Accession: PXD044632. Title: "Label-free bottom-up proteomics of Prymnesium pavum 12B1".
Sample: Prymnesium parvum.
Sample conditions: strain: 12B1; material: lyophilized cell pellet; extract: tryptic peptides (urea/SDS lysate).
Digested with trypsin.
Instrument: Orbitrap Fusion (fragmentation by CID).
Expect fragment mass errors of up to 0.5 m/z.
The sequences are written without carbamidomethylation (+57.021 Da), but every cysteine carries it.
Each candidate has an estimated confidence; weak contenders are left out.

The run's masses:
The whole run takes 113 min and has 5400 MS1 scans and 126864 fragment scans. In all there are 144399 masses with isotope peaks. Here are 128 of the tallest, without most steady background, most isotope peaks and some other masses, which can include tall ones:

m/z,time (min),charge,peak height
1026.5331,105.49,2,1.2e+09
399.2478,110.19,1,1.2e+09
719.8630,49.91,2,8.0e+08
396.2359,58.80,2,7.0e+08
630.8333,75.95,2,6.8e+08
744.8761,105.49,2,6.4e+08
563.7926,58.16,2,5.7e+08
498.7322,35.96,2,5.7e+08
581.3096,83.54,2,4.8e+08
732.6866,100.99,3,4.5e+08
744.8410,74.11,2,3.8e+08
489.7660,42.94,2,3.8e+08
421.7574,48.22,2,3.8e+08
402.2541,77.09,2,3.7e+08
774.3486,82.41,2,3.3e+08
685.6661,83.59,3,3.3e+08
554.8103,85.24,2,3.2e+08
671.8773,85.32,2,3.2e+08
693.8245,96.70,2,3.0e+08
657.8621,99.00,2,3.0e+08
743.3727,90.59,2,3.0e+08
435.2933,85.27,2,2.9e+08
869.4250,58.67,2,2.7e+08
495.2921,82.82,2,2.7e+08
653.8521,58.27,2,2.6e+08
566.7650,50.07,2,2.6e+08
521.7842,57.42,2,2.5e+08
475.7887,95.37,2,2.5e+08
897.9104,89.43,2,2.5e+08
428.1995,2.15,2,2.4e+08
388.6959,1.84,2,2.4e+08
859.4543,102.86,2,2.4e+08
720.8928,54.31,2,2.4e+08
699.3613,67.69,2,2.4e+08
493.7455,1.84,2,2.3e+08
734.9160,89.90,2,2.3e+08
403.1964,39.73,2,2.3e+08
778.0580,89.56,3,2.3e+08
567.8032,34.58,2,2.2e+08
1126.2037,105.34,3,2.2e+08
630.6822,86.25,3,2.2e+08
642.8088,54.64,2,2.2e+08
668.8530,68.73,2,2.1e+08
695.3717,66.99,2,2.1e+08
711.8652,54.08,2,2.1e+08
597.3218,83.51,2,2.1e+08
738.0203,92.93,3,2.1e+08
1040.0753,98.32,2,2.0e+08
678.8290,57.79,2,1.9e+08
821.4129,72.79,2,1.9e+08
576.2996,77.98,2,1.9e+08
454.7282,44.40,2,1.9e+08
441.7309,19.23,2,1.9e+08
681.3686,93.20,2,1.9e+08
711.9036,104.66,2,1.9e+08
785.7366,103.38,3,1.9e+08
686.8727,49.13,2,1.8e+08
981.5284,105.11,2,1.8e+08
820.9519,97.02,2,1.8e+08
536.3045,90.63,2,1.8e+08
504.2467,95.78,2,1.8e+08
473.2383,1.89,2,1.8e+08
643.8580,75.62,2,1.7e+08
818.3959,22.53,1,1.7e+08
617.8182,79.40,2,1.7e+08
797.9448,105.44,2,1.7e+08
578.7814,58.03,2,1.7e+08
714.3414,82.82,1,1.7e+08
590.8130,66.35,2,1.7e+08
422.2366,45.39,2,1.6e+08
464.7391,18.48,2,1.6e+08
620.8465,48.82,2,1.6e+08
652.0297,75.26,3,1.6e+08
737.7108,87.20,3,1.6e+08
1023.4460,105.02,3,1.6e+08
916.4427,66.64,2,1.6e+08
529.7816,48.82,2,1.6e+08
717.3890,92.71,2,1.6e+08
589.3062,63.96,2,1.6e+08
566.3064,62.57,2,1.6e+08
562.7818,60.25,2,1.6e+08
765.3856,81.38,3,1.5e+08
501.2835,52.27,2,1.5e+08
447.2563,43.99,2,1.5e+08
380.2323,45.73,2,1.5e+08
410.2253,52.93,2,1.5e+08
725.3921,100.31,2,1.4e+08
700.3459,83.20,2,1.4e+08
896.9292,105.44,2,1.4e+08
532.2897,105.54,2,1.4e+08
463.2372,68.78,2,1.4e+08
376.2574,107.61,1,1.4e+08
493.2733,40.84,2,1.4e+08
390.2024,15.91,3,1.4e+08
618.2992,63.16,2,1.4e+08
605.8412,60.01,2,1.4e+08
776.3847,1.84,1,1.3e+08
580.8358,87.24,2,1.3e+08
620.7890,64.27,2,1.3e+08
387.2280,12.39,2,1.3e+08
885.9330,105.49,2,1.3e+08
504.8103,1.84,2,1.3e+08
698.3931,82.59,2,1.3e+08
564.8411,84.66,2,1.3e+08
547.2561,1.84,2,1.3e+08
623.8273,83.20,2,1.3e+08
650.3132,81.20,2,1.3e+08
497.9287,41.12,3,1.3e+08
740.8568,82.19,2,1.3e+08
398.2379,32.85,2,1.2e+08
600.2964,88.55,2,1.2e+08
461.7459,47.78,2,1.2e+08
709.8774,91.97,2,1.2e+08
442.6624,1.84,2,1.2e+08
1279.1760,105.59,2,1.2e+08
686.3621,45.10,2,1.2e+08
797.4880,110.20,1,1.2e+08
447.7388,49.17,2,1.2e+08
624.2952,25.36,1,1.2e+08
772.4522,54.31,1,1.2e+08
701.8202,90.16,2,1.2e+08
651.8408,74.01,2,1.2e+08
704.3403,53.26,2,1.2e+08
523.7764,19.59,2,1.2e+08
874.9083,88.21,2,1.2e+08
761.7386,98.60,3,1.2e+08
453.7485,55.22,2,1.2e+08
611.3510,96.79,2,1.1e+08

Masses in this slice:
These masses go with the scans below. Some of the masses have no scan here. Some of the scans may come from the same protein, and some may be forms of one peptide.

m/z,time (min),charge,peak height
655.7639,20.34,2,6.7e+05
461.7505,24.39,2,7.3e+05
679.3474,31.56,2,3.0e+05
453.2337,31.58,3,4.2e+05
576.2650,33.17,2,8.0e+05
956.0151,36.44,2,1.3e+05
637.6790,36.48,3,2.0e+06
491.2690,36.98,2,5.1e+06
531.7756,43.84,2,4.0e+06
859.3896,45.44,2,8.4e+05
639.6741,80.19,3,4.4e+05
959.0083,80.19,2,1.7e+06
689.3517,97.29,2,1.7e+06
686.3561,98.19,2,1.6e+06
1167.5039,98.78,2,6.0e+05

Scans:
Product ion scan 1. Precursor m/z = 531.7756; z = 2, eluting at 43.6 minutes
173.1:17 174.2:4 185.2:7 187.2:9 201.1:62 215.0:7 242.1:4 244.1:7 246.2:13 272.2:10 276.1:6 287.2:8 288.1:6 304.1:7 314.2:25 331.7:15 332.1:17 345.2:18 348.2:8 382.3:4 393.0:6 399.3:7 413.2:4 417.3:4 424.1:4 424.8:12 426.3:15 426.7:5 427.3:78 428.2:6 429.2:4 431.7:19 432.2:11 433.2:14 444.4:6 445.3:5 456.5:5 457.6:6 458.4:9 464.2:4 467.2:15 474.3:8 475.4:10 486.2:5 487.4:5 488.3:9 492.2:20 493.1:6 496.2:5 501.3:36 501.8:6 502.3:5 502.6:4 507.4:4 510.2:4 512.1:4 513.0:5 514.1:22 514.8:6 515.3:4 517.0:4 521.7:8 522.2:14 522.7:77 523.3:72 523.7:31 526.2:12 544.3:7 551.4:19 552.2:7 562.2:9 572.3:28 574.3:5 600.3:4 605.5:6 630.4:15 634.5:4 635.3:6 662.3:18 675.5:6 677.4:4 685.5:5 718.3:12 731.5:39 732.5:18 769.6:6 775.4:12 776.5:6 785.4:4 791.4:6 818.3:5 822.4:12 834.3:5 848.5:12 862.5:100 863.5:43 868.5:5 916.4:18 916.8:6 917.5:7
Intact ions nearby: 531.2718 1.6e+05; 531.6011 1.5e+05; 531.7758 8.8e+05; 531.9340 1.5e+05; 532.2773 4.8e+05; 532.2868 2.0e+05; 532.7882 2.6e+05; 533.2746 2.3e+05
Explained peaks:
ion	m/z
y2 +VK	246.2
y3 +V	345.2
y4 +V	444.4
y5 +G	501.3
y6 +E	630.4
y7 +T	731.5
y8 +M	862.5
y8++	431.7
b2 +AE	201.1
b3 +M	332.1
b4 +T	433.2
b5 +E	562.2
b7 +GV	718.3
b9 +VV	916.4
y4-H2O	426.3
y4-NH3	427.3
b5-H2O	544.3
a2	173.1
a3	304.1
parent-H2O++	522.7
y4-NH3 isotope	428.2
y7 isotope	732.5
y8 isotope	863.5
Best match: AEMTEGVVVK
Confidence in the match: very strong, 99%

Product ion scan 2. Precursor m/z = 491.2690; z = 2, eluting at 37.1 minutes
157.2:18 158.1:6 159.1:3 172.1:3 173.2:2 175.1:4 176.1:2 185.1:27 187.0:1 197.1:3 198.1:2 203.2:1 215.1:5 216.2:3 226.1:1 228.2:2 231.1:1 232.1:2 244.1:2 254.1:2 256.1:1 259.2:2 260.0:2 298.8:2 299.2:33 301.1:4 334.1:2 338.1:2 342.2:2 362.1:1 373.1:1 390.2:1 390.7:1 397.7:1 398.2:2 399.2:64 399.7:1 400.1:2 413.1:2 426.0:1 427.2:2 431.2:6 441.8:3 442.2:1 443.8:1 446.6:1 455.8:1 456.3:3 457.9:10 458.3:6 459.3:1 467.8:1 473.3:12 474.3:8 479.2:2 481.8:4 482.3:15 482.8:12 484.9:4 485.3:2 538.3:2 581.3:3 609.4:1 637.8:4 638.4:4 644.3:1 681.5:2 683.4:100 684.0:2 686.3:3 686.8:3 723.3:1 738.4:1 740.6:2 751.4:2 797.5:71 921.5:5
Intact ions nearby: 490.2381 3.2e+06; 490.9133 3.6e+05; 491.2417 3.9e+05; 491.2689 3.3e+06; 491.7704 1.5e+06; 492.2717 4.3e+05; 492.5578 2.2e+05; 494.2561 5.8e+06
Explained peaks:
ion	m/z
y3 +GPK	301.1
y7	683.4
y8 +N	797.5
y8++	399.2
b2 +AL	185.1
b3 +N	299.2
a2	157.2
parent-H2O++	482.3
Best match: ALNPDAVGPK
Confidence in the match: very strong, 99%

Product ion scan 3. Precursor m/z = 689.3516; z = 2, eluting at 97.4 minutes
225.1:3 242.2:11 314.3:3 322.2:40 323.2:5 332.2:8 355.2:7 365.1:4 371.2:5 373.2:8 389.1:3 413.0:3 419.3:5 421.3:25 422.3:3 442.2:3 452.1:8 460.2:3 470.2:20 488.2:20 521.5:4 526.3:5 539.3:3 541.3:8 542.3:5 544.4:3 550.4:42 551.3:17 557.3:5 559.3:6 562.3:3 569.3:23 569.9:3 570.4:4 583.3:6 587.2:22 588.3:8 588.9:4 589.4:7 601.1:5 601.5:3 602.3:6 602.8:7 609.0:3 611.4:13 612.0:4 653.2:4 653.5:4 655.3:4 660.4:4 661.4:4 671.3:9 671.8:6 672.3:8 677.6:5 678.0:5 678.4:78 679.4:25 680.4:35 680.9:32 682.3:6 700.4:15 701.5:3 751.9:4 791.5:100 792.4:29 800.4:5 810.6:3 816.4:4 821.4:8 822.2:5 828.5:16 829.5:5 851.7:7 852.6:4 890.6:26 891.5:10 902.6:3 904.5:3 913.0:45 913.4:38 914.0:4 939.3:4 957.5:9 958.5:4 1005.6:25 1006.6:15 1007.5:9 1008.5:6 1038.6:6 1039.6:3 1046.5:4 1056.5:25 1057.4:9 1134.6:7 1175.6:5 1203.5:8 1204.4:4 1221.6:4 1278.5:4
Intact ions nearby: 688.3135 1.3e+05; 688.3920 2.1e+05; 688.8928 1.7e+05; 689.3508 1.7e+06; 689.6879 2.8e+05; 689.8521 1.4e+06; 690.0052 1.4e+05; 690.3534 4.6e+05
Explained peaks:
ion	m/z
y2 +FR	322.2
y3 +V	421.3
y4 +E	550.4
y5 +Q	678.4
y6 +I	791.5
y7 +V	890.6
y8 +D	1005.6
y9 +E	1134.6
y10 +S	1221.6
y10++	611.4
b4	373.2
b5 +D	488.2
b6 +V	587.2
b7 +I	700.4
b8 +Q	828.5
b9 +E	957.5
b10 +V	1056.5
y5-H2O	660.4
y5-NH3	661.4
b4-H2O	355.2
b5-H2O	470.2
b6-H2O	569.3
b7-H2O	682.3
b10-H2O	1038.6
a5	460.2
a11	1175.6
parent-H2O++	680.4
y3 isotope	422.3
y4 isotope	551.3
b6 isotope	588.3
y5 isotope	679.4
b7 isotope	701.5
y6 isotope	792.4
b8 isotope	829.5
y7 isotope	891.5
b9 isotope	958.5
y8 isotope	1006.6
b10 isotope	1057.4
Best match: VGSEDVIQEVFR
Confidence in the match: very strong, 99%

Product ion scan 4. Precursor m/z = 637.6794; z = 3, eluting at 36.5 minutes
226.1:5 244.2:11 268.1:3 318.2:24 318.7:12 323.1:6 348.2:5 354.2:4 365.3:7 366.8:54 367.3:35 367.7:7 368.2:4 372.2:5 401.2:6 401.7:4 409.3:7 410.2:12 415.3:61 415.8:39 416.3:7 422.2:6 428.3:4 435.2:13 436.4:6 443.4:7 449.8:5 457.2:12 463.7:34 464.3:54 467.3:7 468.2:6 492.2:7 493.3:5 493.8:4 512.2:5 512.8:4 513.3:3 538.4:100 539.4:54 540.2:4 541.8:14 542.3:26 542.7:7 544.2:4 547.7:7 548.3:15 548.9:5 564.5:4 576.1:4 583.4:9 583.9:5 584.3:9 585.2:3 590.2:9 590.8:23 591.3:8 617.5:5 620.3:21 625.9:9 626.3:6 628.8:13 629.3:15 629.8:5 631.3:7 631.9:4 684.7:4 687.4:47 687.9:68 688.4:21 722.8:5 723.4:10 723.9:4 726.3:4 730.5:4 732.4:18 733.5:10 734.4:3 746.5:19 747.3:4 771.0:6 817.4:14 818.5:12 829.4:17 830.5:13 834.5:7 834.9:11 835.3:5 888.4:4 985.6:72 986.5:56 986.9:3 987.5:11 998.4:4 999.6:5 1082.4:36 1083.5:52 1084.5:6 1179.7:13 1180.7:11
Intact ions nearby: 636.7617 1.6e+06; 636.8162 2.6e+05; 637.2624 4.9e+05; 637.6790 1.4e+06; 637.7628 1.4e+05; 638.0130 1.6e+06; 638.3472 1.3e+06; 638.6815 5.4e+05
Explained peaks:
ion	m/z
y2 +PK	244.2
y3 +Q	372.2
y4 +A	443.4
y5 +T	544.2
y6 +S	631.3
y7 +D	746.5
y8 +A	817.4
y9 +A	888.4
y10 +P	985.6
y11 +P	1082.4
y11++	541.8
y12 +P	1179.7
y12++	590.8
y14++ +PP	687.4
b5	467.3
b6 +A	538.4
b7++ +P	318.2
b8 +P	732.4
b8++	366.8
b9 +P	829.4
b9++	415.3
b10++ +P	463.7
b13++ +PAA	583.4
y3-H2O	354.2
b8 isotope	733.5
y7 isotope	747.3
y10 isotope	986.5
y12 isotope	1180.7
Best match: KPVAAAPPPPPAADSTAQPK
Confidence in the match: very strong, 98%

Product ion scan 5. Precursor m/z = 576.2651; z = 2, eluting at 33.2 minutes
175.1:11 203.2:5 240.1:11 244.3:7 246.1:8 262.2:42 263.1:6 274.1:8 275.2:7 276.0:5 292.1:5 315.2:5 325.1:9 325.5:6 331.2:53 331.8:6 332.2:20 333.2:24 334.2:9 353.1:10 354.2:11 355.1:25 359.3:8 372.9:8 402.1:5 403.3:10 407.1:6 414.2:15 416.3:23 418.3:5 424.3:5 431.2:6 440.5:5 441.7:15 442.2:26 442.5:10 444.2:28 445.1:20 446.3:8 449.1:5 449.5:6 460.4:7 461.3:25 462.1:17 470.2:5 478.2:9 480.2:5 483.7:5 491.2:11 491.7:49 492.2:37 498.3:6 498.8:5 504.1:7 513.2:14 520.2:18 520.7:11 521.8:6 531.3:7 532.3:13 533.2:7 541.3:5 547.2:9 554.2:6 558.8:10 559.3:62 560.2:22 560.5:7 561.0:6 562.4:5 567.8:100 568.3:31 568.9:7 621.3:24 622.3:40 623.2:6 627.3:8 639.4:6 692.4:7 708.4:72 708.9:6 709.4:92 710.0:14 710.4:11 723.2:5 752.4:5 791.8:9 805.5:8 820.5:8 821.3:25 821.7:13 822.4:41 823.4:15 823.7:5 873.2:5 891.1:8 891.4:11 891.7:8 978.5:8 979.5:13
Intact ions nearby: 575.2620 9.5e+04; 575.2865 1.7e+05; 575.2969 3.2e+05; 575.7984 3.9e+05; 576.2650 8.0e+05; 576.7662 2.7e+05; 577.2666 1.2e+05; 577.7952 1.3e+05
Explained peaks:
ion	m/z
y1 +R	175.1
y2 +S	262.2
y3 +A	333.2
y4 +Q	461.3
y5 +C	621.3
y6 +S	708.4
y7 +L	821.3
y8++ +C	491.2
b3 +LGC	331.2
b4 +L	444.2
b5 +S	531.3
y2-H2O	244.3
y3-H2O	315.2
b5-H2O	513.2
a4	416.3
Best match: LGCLSCQASR
Confidence in the match: very strong, 99%

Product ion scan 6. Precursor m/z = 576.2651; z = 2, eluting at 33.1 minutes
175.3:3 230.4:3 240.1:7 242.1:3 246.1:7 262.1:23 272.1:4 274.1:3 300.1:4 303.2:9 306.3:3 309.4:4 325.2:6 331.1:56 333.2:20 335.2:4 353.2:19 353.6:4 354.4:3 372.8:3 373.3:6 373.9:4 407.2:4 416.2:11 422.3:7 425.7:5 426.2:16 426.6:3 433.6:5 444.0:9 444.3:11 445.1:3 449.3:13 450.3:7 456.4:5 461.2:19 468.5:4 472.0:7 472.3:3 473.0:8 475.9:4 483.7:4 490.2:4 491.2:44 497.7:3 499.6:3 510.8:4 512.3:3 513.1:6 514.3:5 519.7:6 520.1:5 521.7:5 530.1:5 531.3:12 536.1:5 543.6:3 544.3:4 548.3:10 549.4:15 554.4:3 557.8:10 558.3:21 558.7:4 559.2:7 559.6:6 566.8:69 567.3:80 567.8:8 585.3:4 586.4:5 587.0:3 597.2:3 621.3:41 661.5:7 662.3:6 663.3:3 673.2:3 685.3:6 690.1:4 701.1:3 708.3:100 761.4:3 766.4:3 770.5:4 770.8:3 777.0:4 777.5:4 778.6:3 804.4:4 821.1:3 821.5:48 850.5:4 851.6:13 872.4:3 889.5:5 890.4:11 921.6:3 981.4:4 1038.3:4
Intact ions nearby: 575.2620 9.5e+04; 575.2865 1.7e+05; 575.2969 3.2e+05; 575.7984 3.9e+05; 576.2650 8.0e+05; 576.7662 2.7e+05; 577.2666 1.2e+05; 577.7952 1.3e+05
Same precursor as scan 5 and at about the same time. Shared peaks include scan 5's y1, y2, y3, y4, y5, y6, y7 and y8++.
Explained peaks:
ion	m/z
y1 +R	175.3
y2 +S	262.1
y3 +A	333.2
y4 +Q	461.2
y5 +C	621.3
y6 +S	708.3
y7 +L	821.5
y8 +C	981.4
y8++	491.2
b3 +LGC	331.1
b4 +L	444.3
b5 +S	531.3
b8 +CQA	890.4
y7-NH3	804.4
b4-H2O	426.2
b6-H2O	673.2
b8-H2O	872.4
a3	303.2
a4	416.2
parent-H2O++	567.3
b4 isotope	445.1
Best match: LGCLSCQASR
Confidence in the match: very strong, 99%

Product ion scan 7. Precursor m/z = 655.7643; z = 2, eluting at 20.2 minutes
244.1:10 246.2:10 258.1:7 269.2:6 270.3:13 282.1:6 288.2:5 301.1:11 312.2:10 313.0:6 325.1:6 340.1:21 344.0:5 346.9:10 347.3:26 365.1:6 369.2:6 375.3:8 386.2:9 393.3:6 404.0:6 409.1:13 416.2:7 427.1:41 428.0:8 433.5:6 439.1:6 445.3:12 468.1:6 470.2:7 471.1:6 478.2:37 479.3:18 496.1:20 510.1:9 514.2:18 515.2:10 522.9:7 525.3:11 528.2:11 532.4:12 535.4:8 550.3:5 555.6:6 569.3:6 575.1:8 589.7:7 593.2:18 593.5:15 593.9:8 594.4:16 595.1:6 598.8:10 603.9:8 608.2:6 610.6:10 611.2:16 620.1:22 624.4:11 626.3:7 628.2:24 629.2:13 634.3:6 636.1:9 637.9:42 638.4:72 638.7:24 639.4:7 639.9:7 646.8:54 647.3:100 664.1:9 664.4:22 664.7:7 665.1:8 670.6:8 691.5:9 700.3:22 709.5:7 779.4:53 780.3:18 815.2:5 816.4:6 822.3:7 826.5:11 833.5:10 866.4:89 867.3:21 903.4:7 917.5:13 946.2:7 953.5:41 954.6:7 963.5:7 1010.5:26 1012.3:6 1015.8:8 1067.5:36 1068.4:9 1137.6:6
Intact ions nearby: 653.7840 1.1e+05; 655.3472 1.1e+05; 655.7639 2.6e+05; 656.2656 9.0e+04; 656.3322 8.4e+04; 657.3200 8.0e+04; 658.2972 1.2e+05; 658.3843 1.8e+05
Explained peaks:
ion	m/z
y2 +AR	246.2
y3 +T	347.3
y4 +M	478.2
y6 +AD	664.4
y7 +D	779.4
y8 +S	866.4
y9 +S	953.5
y10 +G	1010.5
y11 +G	1067.5
y12++ +E	598.8
b3 +GGE	244.1
b4 +G	301.1
b6 +GS	445.3
b7 +S	532.4
b10 +DAD	833.5
b5-H2O	340.1
b6-H2O	427.1
b7-H2O	514.2
b9-H2O	700.3
parent-H2O++	646.8
b6-H2O isotope	428.0
y7 isotope	780.3
y8 isotope	867.3
y9 isotope	954.6
y11 isotope	1068.4
Best match: GGEGGSSDADMTAR
Confidence in the match: very strong, 99%

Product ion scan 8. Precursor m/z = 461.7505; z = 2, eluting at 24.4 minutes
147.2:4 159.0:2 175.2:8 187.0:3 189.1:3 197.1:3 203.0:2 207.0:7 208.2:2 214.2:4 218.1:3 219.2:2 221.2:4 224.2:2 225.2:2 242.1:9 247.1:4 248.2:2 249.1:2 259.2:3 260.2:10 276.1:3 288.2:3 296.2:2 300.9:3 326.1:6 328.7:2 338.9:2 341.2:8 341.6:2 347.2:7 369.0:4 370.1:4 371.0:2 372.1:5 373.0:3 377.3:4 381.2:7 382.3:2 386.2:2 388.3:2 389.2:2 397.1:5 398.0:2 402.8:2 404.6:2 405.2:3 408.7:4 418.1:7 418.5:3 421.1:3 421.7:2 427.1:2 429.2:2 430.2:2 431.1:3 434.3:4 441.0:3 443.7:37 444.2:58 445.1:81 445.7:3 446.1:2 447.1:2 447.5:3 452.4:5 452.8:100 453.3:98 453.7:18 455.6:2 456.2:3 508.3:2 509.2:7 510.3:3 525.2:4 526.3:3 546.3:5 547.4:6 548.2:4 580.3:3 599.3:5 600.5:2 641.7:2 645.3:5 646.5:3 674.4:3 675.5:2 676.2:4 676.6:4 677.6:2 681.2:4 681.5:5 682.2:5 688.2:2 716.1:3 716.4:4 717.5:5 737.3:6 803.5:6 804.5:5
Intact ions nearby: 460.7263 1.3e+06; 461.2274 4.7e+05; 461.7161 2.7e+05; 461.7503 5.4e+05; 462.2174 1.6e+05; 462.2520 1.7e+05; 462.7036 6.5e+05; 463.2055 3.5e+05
Explained peaks:
ion	m/z
y1 +K	147.2
y2 +A	218.1
y3 +Y	381.2
y5 +AQ	580.3
b2 +QI	242.1
b2-H2O	224.2
b3-NH3	326.1
parent-H2O++	452.8
y3 isotope	382.3
Best match: QITAQYAK
Confidence in the match: strong, 85%

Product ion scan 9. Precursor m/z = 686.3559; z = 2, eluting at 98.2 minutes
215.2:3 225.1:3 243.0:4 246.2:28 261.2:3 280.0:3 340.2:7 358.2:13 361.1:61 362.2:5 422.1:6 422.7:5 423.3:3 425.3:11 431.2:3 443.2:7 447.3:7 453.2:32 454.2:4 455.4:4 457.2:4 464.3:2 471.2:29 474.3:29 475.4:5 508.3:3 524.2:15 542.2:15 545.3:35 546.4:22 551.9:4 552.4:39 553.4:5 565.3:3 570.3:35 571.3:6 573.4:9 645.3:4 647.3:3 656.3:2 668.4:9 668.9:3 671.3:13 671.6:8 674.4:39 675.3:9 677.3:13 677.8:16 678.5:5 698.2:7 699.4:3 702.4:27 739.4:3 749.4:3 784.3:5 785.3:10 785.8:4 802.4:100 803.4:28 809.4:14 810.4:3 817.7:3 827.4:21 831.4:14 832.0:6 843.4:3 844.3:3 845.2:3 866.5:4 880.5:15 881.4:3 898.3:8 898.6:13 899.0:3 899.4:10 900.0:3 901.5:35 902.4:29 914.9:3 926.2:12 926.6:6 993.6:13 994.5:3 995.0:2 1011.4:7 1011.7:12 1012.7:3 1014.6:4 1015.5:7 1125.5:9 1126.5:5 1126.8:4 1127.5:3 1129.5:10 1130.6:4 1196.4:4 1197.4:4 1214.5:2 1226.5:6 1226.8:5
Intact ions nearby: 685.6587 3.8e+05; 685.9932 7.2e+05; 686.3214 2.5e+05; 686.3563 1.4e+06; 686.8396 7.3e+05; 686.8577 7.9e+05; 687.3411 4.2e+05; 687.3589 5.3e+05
Explained peaks:
ion	m/z
y2 +AR	246.2
y3 +D	361.1
y4 +I	474.3
y5 +A	545.3
y6 +E	674.4
y7 +Q	802.4
y8 +V	901.5
y9 +L	1014.6
y10 +D	1129.5
y10++	565.3
b2 +EL	243.0
b3 +D	358.2
b4 +L	471.2
b5 +V	570.3
b7 +QE	827.4
b9 +AI	1011.7
y4-NH3	457.2
y6-H2O	656.3
y7-NH3	785.3
b2-H2O	225.1
b3-H2O	340.2
b4-H2O	453.2
b5-H2O	552.4
b7-H2O	809.4
b8-H2O	880.5
b9-H2O	993.6
a2	215.2
a4	443.2
a5	542.2
parent-H2O++	677.3
y3 isotope	362.2
b4-H2O isotope	454.2
y4 isotope	475.4
b5-H2O isotope	553.4
b5 isotope	571.3
y6 isotope	675.3
y7 isotope	803.4
b9 isotope	1012.7
y10 isotope	1130.6
Best match: ELDLVQEAIDAR
Confidence in the match: very strong, 99%

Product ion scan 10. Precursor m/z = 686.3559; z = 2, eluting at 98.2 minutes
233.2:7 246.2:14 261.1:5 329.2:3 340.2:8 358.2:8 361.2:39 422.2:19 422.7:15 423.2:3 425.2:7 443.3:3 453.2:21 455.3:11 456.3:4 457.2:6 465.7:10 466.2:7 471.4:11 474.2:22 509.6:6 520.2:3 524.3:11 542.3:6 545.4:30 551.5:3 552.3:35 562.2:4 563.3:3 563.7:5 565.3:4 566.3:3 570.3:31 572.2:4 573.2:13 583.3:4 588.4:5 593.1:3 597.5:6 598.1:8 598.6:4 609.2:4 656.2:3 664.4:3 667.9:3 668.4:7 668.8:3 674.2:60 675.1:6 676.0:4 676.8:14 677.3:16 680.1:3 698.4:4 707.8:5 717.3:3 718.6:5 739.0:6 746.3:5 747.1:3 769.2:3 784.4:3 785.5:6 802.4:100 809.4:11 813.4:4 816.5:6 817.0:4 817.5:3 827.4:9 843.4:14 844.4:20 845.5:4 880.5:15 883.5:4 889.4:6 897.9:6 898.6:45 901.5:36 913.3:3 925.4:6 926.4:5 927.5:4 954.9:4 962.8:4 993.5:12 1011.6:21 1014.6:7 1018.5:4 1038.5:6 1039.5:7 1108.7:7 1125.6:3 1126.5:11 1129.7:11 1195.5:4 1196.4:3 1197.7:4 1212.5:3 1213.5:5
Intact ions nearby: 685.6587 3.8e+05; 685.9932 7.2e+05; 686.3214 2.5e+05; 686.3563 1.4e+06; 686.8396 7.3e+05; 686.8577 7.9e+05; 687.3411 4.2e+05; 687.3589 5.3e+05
The same precursor as scan 9 and at about the same time. Shared peaks include that scan's y3, y4, y5, y6, y7, y8, y9 and y10.
Explained peaks:
ion	m/z
y2 +AR	246.2
y3 +D	361.2
y4 +I	474.2
y5 +A	545.4
y6 +E	674.2
y7 +Q	802.4
y8 +V	901.5
y9 +L	1014.6
y10 +D	1129.7
b3 +ELD	358.2
b4 +L	471.4
b5 +V	570.3
b6 +Q	698.4
b7 +E	827.4
b8 +A	898.6
b9 +I	1011.6
b10 +D	1126.5
b11 +A	1197.7
y4-NH3	457.2
y7-H2O	784.4
y8-H2O	883.5
b3-H2O	340.2
b4-H2O	453.2
b5-H2O	552.3
b7-H2O	809.4
b8-H2O	880.5
b9-H2O	993.5
a4	443.3
a5	542.3
parent-H2O++	677.3
y6 isotope	675.1
Best match: ELDLVQEAIDAR
Confidence in the match: very strong, 99%

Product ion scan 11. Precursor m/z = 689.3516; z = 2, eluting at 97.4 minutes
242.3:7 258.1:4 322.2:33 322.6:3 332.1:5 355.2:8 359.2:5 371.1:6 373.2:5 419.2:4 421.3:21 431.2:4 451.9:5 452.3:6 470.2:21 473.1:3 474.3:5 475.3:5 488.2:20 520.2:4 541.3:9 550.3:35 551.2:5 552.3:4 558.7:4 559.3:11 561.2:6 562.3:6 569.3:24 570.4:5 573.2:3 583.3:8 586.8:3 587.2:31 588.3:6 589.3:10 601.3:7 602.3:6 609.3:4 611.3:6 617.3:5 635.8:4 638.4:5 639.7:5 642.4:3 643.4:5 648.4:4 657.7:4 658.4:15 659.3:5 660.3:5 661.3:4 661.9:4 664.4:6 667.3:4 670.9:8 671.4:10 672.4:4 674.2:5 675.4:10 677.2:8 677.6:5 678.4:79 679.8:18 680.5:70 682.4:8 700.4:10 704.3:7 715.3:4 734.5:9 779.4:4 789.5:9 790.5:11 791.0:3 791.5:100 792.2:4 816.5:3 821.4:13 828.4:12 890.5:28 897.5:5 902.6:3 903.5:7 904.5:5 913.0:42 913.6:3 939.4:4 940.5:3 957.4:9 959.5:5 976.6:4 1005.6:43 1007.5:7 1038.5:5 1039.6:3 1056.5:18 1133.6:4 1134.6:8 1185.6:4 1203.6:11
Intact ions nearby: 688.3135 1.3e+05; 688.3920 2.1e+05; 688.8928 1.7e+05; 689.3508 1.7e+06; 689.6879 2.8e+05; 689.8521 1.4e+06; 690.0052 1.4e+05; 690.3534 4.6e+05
The same precursor as scan 3 and at about the same time. The peaks in common include that scan's y2, y3, y4, y5, y6, y7, y8 and y9.
Explained peaks:
ion	m/z
y2 +FR	322.2
y3 +V	421.3
y4 +E	550.3
y5 +Q	678.4
y6 +I	791.5
y7 +V	890.5
y8 +D	1005.6
y9 +E	1134.6
b4	373.2
b5 +D	488.2
b6 +V	587.2
b7 +I	700.4
b8 +Q	828.4
b9 +E	957.4
b10 +V	1056.5
b11 +F	1203.6
y5-H2O	660.3
b4-H2O	355.2
b5-H2O	470.2
b6-H2O	569.3
b7-H2O	682.4
b9-H2O	939.4
b10-H2O	1038.5
b11-H2O	1185.6
parent-H2O++	680.5
y4 isotope	551.2
b6-H2O isotope	570.4
b6 isotope	588.3
b10-H2O isotope	1039.6
Best match: VGSEDVIQEVFR
Confidence in the match: very strong, 99%

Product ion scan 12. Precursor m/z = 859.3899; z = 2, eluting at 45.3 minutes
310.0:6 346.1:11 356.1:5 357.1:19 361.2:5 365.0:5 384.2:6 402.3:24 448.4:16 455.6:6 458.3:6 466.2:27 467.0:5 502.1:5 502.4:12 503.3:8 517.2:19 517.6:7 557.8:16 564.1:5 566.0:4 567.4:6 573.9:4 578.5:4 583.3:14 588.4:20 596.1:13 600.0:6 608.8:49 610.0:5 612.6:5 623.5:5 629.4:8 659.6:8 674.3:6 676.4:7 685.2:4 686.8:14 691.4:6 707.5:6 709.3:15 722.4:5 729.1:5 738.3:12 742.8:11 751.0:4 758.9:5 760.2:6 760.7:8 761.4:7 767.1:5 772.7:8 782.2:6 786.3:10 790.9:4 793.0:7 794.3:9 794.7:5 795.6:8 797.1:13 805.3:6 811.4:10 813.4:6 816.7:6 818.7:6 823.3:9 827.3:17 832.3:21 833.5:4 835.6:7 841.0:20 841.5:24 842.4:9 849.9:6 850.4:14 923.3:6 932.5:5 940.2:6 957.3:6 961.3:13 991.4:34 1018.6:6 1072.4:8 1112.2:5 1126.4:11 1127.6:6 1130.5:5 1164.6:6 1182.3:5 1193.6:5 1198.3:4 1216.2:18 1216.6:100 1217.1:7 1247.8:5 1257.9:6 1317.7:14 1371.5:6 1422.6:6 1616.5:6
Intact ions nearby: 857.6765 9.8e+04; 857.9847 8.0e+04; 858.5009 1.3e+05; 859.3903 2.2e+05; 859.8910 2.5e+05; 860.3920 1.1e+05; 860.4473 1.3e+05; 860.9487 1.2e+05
Explained peaks:
ion	m/z
y3 +VQR	402.3
y4 +D	517.2
y5 +A	588.4
y9	991.4
y11 +PQ	1216.6
y11++	608.8
y12 +T	1317.7
y14++ +GT	738.3
b5	502.4
b11	1130.5
y8-H2O	813.4
b7-H2O	709.3
parent-H2O++	850.4
Best match: ELGTTPQCAGDADVQR
Confidence in the match: very strong, 99%

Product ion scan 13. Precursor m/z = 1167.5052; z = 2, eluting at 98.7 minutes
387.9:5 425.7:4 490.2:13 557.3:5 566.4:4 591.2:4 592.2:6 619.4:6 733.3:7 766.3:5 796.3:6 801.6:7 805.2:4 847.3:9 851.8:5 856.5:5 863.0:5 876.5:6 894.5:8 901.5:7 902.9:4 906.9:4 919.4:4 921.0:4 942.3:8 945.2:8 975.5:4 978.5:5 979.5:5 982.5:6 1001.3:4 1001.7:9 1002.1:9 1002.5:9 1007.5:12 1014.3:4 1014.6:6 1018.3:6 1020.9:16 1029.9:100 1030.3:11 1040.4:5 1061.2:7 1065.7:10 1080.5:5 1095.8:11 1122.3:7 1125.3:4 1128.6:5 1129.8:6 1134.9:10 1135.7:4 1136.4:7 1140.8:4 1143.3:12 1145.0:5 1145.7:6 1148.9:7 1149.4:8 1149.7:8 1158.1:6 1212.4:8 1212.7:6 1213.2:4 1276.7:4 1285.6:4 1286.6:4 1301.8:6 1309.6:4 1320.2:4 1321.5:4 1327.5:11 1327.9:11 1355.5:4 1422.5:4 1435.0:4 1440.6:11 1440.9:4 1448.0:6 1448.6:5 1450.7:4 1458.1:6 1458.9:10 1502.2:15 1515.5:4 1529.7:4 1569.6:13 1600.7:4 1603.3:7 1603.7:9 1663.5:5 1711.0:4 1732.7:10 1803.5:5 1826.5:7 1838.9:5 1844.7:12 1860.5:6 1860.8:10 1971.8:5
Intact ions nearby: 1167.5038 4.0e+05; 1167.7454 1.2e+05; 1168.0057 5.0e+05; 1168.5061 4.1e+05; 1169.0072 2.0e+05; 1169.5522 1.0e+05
Explained peaks:
ion	m/z
y4	490.2
y5 +T	591.2
y11	1327.5
y12 +L	1440.6
y13 +Y	1603.7
y14 +E	1732.7
y16 +GA	1860.8
y18++ +PT	1029.9
b8	894.5
b9 +L	1007.5
b16	1844.7
y11-H2O	1309.6
y12-H2O	1422.5
y18-H2O++	1020.9
b8-H2O	876.5
Best match: FQPTGAEYLDFDTEETPDMK
Confidence in the match: very strong, 99%

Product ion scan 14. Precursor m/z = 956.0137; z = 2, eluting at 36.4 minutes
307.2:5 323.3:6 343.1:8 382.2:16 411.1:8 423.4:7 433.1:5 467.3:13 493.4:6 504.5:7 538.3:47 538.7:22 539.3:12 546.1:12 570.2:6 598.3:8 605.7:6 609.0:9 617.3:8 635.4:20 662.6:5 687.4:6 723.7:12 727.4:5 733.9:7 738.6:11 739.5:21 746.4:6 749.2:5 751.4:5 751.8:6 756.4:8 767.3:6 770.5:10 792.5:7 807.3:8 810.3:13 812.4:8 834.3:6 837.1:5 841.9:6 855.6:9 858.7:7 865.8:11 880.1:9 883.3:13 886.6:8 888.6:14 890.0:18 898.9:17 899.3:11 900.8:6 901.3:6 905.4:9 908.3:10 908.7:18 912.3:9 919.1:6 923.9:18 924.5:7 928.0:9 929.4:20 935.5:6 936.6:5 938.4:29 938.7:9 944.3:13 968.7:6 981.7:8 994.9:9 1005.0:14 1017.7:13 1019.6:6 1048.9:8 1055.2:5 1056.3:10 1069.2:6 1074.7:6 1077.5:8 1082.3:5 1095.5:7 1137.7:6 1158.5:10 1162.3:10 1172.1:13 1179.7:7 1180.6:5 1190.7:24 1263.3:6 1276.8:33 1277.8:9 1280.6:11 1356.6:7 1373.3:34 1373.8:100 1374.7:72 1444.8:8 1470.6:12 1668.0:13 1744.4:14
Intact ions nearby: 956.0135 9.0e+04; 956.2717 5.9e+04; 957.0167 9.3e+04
Same neutral mass as scan 4, in a different charge state and at about the same time. The peaks in common include scan 4's b5, b6, y7, y9, y12 and y14++.
Explained peaks:
ion	m/z
y7	746.4
y9 +AA	888.6
y10++ +P	493.4
y12 +PP	1179.7
y13 +P	1276.8
y14 +P	1373.8
y14++	687.4
y15 +A	1444.8
b5	467.3
b6 +A	538.3
b7 +P	635.4
b14	1280.6
b17++ +STA	770.5
b18 +Q	1668.0
y10-NH3	968.7
b3-H2O	307.2
b7-H2O	617.3
b9-NH3	812.4
b10-H2O	908.7
a13	1137.7
b19++ or y19-H2O++	883.3
y12 isotope	1180.6
y13 isotope	1277.8
y14 isotope	1374.7
Best match: KPVAAAPPPPPAADSTAQPK
Confidence in the match: very strong, 99%

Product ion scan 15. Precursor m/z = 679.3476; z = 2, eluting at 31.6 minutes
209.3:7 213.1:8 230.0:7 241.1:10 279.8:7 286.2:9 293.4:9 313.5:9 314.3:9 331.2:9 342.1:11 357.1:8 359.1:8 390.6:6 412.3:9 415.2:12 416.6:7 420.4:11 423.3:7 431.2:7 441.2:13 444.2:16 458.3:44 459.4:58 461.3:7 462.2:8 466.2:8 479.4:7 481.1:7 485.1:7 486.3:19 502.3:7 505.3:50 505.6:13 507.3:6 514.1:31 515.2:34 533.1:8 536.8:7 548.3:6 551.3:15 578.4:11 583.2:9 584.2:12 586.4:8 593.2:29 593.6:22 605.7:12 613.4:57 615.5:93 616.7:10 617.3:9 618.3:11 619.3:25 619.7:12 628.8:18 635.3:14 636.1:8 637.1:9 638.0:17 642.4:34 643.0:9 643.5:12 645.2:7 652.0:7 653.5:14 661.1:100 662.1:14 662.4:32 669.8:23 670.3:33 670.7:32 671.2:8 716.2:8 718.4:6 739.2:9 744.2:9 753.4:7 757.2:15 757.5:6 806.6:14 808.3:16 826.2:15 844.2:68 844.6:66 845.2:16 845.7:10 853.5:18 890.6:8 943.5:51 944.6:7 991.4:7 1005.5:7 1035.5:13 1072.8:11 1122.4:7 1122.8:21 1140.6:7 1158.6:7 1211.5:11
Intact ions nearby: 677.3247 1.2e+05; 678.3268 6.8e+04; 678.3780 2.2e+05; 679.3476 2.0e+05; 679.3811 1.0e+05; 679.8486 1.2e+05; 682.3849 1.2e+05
Explained peaks:
ion	m/z
y5	505.3
y6 +H	642.4
y7 +D	757.2
y8 +S	844.2
y9 +V	943.5
y10++ +E	536.8
y12++ +AL	628.8
b3 +TAL	286.2
b4 +E	415.2
b5 +V	514.1
b7 +SD	716.2
b8 +H	853.5
b11 +STV	1140.6
b12 +A	1211.5
b6-H2O	583.2
b11-H2O	1122.4
a5	486.3
parent-H2O++	670.3
y9 isotope	944.6
Best match: TALEVSDHSTVAK
Confidence in the match: very strong, 99%

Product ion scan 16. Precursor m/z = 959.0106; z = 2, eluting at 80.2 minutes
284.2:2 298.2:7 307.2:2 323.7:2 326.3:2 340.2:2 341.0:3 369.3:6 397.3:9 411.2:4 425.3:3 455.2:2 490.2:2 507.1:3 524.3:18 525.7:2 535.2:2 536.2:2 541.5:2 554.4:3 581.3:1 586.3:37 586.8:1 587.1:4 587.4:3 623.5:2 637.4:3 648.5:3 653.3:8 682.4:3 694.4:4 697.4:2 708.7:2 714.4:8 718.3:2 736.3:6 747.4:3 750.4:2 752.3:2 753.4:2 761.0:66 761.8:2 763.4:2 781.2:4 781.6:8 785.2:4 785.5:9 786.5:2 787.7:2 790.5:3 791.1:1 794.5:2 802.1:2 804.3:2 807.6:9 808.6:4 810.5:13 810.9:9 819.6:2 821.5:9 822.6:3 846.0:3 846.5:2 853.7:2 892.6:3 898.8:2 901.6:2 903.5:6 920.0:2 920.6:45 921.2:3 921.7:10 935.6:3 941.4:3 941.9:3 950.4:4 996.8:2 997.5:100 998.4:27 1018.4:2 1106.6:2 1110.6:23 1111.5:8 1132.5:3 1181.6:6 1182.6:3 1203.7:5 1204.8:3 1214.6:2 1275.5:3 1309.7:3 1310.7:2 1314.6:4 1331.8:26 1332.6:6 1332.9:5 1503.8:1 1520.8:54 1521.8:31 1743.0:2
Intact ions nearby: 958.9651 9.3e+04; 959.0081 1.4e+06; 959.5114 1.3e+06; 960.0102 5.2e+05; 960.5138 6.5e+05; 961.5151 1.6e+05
Explained peaks:
ion	m/z
y5	586.3
y6 +Q	714.4
y7 +A	785.5
y9 +PD	997.5
y10 +L	1110.6
y11 +A	1181.6
y12 +Q	1309.7
y14 +PN	1520.8
y14++	761.0
y15++ +V	810.5
y16++ +A	846.0
b3 +LLA	298.2
b4 +V	397.3
b7 +PNQ	736.3
b8 +A	807.6
b9 +L	920.6
b11 +PD	1132.5
b12 +A	1203.7
b13 +Q	1331.8
b17	1743.0
y6-NH3	697.4
b8-NH3	790.5
b9-NH3	903.5
a4	369.3
a9	892.6
y7 isotope	786.5
b8 isotope	808.6
y9 isotope	998.4
y10 isotope	1111.5
y11 isotope	1182.6
b12 isotope	1204.8
y12 isotope	1310.7
b13 isotope	1332.6
y14 isotope	1521.8
Best match: LLAVPNQALPDAQPQDAR
Confidence in the match: very strong, 99%

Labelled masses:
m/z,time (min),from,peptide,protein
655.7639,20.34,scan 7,GGEGGSSDADMTAR,"1,3-beta-glucan synthase (A0AB34J7X6)"
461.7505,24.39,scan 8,QITAQYAK,PSY
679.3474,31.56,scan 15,TALEVSDHSTVAK,GOLD domain-containing protein (A0AB34K0M7)
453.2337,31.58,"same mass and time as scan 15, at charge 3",TALEVSDHSTVAK,GOLD domain-containing protein (A0AB34K0M7)
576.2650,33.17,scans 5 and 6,LGCLSCQASR,Mono(ADP-ribosyl)transferase (A0AB34K2K4)
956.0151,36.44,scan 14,KPVAAAPPPPPAADSTAQPK,Solute carrier family 35 member B1 (A0AB34K7H5)
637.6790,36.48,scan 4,KPVAAAPPPPPAADSTAQPK,Solute carrier family 35 member B1 (A0AB34K7H5)
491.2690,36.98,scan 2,ALNPDAVGPK,Solute carrier family 35 member B1 (A0AB34K7H5)
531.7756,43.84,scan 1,AEMTEGVVVK,NAD(P)-binding domain-containing protein (A0AB34JZ81)
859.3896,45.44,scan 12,ELGTTPQCAGDADVQR,"1,3-beta-glucan synthase (A0AB34J7X6)"
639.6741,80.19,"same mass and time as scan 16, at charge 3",LLAVPNQALPDAQPQDAR,Mono(ADP-ribosyl)transferase (A0AB34K2K4)
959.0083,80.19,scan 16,LLAVPNQALPDAQPQDAR,Mono(ADP-ribosyl)transferase (A0AB34K2K4)
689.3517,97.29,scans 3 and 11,VGSEDVIQEVFR,"1,3-beta-glucan synthase (A0AB34J7X6)"
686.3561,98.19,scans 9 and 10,ELDLVQEAIDAR,NAD(P)-binding domain-containing protein (A0AB34JZ81)
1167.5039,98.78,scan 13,FQPTGAEYLDFDTEETPDMK,NAD(P)-binding domain-containing protein (A0AB34JZ81)

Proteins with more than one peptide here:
- Scans 1, 9, 10 and 13: 3 peptides of NAD(P)-binding domain-containing protein (AB1Y20_014937, A0AB34JZ81). These scans cover residues 93-104, 426-445 and 481-490 of its 514 residues.
- Scans 2, 4 and 14: 2 peptides of Solute carrier family 35 member B1 (AB1Y20_009763, A0AB34K7H5). These scans cover residues 78-87 and 212-231 of its 243 residues.
- Scans 3, 7, 11 and 12: 3 peptides of 1,3-beta-glucan synthase (AB1Y20_002045, A0AB34J7X6). These scans cover residues 6-19, 247-262 and 1259-1270 of its 1881 residues.
- Scans 5, 6 and 16: 2 peptides of Mono(ADP-ribosyl)transferase (AB1Y20_015445, A0AB34K2K4). These scans cover residues 326-343 and 363-372 of its 439 residues.